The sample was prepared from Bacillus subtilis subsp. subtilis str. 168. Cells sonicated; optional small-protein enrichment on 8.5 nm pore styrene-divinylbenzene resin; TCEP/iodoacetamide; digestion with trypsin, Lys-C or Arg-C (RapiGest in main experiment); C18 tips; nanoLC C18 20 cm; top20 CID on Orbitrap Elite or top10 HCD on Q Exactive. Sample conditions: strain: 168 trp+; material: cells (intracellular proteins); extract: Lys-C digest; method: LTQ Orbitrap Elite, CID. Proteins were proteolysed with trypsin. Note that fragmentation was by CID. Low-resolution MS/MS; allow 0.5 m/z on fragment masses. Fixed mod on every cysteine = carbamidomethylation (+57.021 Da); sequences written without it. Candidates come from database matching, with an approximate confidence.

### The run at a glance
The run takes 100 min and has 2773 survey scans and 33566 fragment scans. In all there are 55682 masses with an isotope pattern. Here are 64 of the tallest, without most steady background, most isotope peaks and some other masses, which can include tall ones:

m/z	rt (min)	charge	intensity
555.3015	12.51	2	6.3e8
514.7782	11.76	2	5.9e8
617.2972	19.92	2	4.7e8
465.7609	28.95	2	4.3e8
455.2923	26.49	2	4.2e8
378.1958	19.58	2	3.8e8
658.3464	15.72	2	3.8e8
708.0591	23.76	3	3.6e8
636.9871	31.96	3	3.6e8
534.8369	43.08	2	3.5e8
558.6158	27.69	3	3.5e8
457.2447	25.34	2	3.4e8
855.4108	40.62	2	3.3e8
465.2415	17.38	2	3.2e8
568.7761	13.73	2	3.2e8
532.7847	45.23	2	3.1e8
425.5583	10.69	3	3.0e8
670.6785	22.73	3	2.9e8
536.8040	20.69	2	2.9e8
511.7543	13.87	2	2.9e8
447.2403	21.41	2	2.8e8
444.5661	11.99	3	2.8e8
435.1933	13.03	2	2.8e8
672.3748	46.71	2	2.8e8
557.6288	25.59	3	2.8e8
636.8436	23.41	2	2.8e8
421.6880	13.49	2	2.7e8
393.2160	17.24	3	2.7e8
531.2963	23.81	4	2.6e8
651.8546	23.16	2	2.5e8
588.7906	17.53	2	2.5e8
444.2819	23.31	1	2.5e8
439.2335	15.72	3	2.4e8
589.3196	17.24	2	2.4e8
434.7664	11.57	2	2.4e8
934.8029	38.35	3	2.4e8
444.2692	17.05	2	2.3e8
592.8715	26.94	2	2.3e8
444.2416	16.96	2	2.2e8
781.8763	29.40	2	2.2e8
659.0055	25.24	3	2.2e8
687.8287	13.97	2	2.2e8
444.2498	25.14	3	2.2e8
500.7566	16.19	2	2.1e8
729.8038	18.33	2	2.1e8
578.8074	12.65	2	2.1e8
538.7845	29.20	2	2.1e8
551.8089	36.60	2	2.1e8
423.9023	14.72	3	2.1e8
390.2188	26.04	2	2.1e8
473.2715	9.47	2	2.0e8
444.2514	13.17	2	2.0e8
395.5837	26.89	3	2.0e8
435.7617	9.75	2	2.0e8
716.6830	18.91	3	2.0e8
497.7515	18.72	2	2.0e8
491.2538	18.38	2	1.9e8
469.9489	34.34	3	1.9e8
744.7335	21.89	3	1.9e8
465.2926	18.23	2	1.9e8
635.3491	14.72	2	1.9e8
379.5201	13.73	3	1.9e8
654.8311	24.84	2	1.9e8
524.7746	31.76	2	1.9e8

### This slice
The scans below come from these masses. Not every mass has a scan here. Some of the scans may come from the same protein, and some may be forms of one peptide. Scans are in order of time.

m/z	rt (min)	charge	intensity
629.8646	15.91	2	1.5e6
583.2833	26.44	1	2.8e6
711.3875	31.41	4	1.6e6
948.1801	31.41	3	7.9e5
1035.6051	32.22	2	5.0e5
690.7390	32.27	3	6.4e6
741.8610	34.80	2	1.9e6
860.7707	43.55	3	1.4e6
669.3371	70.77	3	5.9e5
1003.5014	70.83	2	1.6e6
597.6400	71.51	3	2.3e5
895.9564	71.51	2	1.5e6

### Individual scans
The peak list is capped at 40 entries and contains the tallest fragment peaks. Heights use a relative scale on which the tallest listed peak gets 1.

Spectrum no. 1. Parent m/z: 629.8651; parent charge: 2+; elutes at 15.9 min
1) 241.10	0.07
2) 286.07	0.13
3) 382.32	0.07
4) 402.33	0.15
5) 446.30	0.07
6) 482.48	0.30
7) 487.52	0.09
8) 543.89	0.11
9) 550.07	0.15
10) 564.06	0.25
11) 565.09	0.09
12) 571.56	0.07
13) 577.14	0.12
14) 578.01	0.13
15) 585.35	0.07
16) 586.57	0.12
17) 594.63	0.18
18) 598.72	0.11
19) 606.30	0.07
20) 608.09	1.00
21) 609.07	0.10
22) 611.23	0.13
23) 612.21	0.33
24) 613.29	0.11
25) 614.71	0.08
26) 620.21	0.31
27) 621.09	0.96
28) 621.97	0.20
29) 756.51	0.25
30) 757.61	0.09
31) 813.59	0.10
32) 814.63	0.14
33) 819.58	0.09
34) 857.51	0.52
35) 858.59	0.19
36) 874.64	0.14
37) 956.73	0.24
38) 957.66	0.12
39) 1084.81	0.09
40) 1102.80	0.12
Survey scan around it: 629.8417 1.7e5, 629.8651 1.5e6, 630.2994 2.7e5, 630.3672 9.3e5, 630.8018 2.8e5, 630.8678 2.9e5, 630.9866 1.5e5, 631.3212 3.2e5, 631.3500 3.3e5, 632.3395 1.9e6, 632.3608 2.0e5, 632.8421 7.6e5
Explained peaks: y4 402.33, y9 874.64, y10^2 487.52, y11^2 543.89, b3 286.07, b9 857.51, b12 1084.81, y8-17 756.51, parent-18^2 621.09, y8-17 13C 757.61, b9 13C 858.59
Leading candidate: TAIVTGASRGIGR, very strong, 99%

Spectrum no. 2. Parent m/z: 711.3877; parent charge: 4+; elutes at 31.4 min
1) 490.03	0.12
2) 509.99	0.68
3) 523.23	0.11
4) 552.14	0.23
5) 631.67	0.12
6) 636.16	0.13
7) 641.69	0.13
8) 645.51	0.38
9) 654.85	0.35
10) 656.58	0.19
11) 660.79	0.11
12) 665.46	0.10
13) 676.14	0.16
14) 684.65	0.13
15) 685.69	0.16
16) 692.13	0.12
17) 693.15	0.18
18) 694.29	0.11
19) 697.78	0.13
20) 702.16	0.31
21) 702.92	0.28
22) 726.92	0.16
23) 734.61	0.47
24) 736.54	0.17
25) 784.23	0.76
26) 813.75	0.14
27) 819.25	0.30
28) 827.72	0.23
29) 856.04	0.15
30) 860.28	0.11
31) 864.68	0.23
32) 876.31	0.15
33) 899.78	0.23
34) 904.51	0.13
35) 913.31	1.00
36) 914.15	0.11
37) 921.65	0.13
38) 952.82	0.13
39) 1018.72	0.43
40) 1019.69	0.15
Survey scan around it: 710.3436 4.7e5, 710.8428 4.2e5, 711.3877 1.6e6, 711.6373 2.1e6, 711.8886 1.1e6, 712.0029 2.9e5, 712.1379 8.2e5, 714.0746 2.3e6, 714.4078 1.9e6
Explained peaks: y6 665.46, y7 736.54, y8 864.68, y9 921.65, y10 1018.72, y10^2 509.99, b12^2 656.58, b14^2 734.61, b15^2 784.23, b16^2 827.72, b17^2 856.04, b18^2 913.31, y10 13C 1019.69
Leading candidate: QRSGRIINVSSIVGVSGNPGQANYVAAK, strong, 90%

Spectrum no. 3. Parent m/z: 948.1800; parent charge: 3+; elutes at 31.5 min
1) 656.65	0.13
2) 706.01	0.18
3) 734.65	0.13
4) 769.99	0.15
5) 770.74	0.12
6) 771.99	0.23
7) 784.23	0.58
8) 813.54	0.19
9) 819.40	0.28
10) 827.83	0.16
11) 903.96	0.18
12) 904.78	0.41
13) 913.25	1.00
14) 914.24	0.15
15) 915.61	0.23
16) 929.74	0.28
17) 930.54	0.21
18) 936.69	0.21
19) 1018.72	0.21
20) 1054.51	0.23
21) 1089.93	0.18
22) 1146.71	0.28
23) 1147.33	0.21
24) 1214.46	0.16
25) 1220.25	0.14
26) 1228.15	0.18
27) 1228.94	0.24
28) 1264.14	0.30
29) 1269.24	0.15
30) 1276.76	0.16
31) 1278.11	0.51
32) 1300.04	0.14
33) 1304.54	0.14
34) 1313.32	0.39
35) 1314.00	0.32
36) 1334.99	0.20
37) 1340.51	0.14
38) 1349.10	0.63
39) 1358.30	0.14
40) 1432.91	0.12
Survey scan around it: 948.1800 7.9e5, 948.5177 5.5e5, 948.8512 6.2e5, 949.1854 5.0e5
The same neutral mass as scan 2, in a different charge state and at about the same time. Recurring here: scan 2's b12^2, b14^2, b15^2, b16^2, b18^2 and y10.
Explained peaks: y10 1018.72, y13 1276.76, y15 1432.91, b12^2 656.65, b13^2 706.01, b14^2 734.65, b15^2 784.23, b16^2 827.83, b18^2 913.25, b21^2 1054.51, b22^2 1089.93, b23^2 1146.71, b24^2 1228.15, b25^2 1278.11, b26^2 1313.32, b27^2 1349.10, b18-18^2 903.96
Leading candidate: QRSGRIINVSSIVGVSGNPGQANYVAAK, strong, 90%

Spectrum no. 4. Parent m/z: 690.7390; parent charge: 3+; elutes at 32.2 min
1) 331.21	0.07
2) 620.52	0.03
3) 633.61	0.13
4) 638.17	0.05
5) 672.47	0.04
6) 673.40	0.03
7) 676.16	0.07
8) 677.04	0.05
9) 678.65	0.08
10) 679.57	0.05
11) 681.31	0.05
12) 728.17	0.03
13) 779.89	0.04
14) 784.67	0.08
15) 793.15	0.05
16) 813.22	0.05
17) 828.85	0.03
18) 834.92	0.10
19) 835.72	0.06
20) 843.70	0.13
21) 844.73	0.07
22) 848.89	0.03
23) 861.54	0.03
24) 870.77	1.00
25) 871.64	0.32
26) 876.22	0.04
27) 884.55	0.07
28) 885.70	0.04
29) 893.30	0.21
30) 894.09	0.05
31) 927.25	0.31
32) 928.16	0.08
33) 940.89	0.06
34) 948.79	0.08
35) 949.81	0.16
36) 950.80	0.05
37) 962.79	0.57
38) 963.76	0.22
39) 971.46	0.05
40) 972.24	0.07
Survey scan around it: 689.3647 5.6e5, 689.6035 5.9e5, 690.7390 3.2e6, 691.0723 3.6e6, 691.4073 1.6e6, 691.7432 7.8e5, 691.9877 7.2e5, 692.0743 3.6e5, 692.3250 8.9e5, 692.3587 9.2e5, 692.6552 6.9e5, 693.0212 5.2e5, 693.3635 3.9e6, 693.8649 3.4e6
Explained peaks: y3 331.21, y16^2 793.15, y17^2 843.70, y18^2 893.30, y19^2 949.81, y19^3 633.61, b17^2 813.22, b18^2 870.77, b19^2 927.25, b20^2 962.79, y17-18^2 or y17-17^2 834.92
Leading candidate: TAIVTGASRGIGRSIALDLAK, strong, 90%

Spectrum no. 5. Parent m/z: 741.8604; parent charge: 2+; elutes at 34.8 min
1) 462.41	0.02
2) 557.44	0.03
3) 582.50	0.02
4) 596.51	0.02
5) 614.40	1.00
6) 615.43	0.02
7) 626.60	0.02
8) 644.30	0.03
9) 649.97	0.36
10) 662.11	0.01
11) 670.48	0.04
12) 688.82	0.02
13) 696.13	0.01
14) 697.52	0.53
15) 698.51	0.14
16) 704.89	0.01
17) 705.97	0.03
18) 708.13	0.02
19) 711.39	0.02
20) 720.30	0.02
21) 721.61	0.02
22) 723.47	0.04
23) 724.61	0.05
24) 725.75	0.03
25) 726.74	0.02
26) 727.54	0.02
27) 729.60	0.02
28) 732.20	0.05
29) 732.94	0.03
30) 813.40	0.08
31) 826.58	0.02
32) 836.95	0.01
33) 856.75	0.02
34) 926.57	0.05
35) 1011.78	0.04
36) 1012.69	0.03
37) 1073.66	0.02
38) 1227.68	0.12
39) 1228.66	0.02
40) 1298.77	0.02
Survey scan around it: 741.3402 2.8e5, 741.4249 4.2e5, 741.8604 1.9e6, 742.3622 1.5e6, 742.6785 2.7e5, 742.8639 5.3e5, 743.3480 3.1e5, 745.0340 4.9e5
Explained peaks: y7 813.40, y8 926.57, y11 1227.68, y11^2 614.40, y12 1298.77, y12^2 649.97, b6 557.44, b7 670.48, y13-18^2 697.52, a8 729.60, parent-18^2 732.94, y11 13C 1228.66
Leading candidate: AIAPGFISTDM[Oxidation]TDK, very strong, 99%

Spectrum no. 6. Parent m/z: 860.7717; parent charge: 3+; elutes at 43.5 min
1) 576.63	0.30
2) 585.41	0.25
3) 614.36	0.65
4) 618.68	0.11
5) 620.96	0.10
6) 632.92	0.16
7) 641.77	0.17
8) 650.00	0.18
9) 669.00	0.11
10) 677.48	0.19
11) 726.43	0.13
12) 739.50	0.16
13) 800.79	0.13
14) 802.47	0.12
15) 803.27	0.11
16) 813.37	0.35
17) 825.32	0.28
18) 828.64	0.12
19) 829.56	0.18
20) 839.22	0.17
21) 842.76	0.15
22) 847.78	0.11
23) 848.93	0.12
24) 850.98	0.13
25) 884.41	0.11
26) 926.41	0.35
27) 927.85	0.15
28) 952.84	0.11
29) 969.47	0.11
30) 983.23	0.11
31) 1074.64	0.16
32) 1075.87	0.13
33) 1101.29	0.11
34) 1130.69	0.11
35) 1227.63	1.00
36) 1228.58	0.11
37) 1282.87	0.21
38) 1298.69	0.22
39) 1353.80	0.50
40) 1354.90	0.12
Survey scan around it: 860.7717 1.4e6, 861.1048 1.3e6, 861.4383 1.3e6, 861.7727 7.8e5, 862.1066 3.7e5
Relative to scan 5, this peptide measures about 1097.59 Da heavier. Shared peaks include that scan's y7, y8, y11, y11^2, y12 and y12^2.
Explained peaks: y7 813.37, y8 926.41, y10 1130.69, y11 1227.63, y11^2 614.36, y12 1298.69, y12^2 650.00, b11^2 585.41, b12 1282.87, b13 1353.80, b13^2 677.48, b17^2 884.41, b12-18^2 632.92, y11 13C 1228.58, b13 13C 1354.90
Leading candidate: ELASRNITVNAIAPGFISTDM[Oxidation]TDK, strong, 90%

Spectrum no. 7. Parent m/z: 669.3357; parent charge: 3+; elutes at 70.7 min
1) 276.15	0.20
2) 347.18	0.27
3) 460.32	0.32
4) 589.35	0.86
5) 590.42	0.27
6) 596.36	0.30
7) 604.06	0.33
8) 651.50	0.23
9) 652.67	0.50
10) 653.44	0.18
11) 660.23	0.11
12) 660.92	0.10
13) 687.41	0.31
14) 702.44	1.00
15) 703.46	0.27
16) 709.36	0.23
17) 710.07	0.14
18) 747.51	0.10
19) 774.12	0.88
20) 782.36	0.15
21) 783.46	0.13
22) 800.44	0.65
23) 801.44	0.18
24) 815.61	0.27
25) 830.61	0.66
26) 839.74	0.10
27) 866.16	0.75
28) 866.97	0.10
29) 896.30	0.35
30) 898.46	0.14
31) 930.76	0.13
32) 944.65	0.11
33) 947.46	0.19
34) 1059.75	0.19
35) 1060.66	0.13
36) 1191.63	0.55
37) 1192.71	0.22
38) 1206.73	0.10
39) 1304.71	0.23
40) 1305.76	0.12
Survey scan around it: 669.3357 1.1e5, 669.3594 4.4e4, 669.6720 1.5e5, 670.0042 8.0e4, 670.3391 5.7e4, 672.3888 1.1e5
Explained peaks: y2 276.15, y3 347.18, y4 460.32, y5 589.35, y6 702.44, y7 815.61, y8 944.65, y9 1059.75, y10 1206.73, y10^2 604.06, y11^2 660.23, y14^2 839.74, y15^2 896.30, b6 687.41, b7 800.44, b8 947.46, b10 1191.63, b10^2 596.36, b11 1304.71, b11^2 652.67, b12^2 709.36, b13^2 774.12, b14^2 830.61, b15^2 866.16, b16^2 930.76, y11-18^2 651.50, b7-18 or y13^2 782.36, y5 13C 590.42, y6 13C 703.46, b7 13C 801.44, y9 13C 1060.66, b10 13C 1192.71, b11 13C 1305.76
Leading candidate: SQIDDQIFDELLELAEK, very strong, 99%

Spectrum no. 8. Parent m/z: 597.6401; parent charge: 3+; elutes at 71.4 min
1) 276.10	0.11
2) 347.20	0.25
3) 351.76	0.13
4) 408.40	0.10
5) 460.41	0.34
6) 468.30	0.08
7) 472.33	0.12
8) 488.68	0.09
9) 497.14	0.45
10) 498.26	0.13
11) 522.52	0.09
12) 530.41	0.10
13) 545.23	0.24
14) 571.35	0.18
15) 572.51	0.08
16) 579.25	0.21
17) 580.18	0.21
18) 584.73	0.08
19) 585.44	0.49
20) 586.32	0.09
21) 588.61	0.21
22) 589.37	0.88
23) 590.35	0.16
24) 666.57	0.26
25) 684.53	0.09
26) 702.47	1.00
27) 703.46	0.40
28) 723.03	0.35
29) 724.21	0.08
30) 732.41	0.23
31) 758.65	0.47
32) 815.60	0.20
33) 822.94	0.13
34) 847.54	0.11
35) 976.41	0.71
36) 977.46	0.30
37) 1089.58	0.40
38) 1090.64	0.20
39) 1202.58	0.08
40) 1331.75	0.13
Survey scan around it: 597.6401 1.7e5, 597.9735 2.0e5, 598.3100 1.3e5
Against scan 7, this peptide measures about 215.09 Da lighter. Recurring here: scan 7's y2, y3, y4, y5, y6 and y7. Shifted by that mass, divided by the ion's charge: that scan's b6 to 472.33 (b4 here), b7 to 585.44 (b5 here), b8 to 732.41 (b6 here), b10 to 976.41 (b8 here), b10^2 to 488.68 (b8^2 here).
Explained peaks: y2 276.10, y3 347.20, y4 460.41, y5 589.37, y6 702.47, y6^2 351.76, y7 815.60, y7^2 408.40, y9^2 530.41, b4 472.33, b5 585.44, b6 732.41, b7 847.54, b8 976.41, b8^2 488.68, b9 1089.58, b9^2 545.23, b10 1202.58, b11 1331.75, b11^2 666.57, b12^2 723.03, b13^2 758.65, b14^2 822.94, y5-18 571.35, y6-18 684.53, y5-18 13C 572.51, b5 13C 586.32, y5 13C 590.35, y6 13C 703.46, b8 13C 977.46, b9 13C 1090.64
Leading candidate: IDDQIFDELLELAEK, very strong, 99%

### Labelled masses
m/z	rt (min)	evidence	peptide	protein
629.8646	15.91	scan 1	TAIVTGASRGIGR	fabG
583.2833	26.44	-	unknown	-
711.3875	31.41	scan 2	QRSGRIINVSSIVGVSGNPGQANYVAAK	fabG
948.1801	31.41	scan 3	QRSGRIINVSSIVGVSGNPGQANYVAAK	fabG
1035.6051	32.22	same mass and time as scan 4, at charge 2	TAIVTGASRGIGRSIALDLAK	fabG
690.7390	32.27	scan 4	TAIVTGASRGIGRSIALDLAK	fabG
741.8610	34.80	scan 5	AIAPGFISTDM[Oxidation]TDK	fabG
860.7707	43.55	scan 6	ELASRNITVNAIAPGFISTDM[Oxidation]TDK	fabG
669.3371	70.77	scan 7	SQIDDQIFDELLELAEK	ylxR
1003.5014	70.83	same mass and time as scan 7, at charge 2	SQIDDQIFDELLELAEK	ylxR
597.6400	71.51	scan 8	IDDQIFDELLELAEK	ylxR
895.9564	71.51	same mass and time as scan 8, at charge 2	IDDQIFDELLELAEK	ylxR

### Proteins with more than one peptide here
- Scans 1, 2, 3, 4, 5 and 6: 5 peptides of 3-oxoacyl-[acyl-carrier-protein] reductase FabG (fabG, P51831). These scans cover residues 6-26, 131-158 and 171-194 of its 246 residues.
- Scans 7 and 8: 2 peptides of Uncharacterized protein YlxR (ylxR, P32728). These scans cover residues 72-88 of its 91 residues.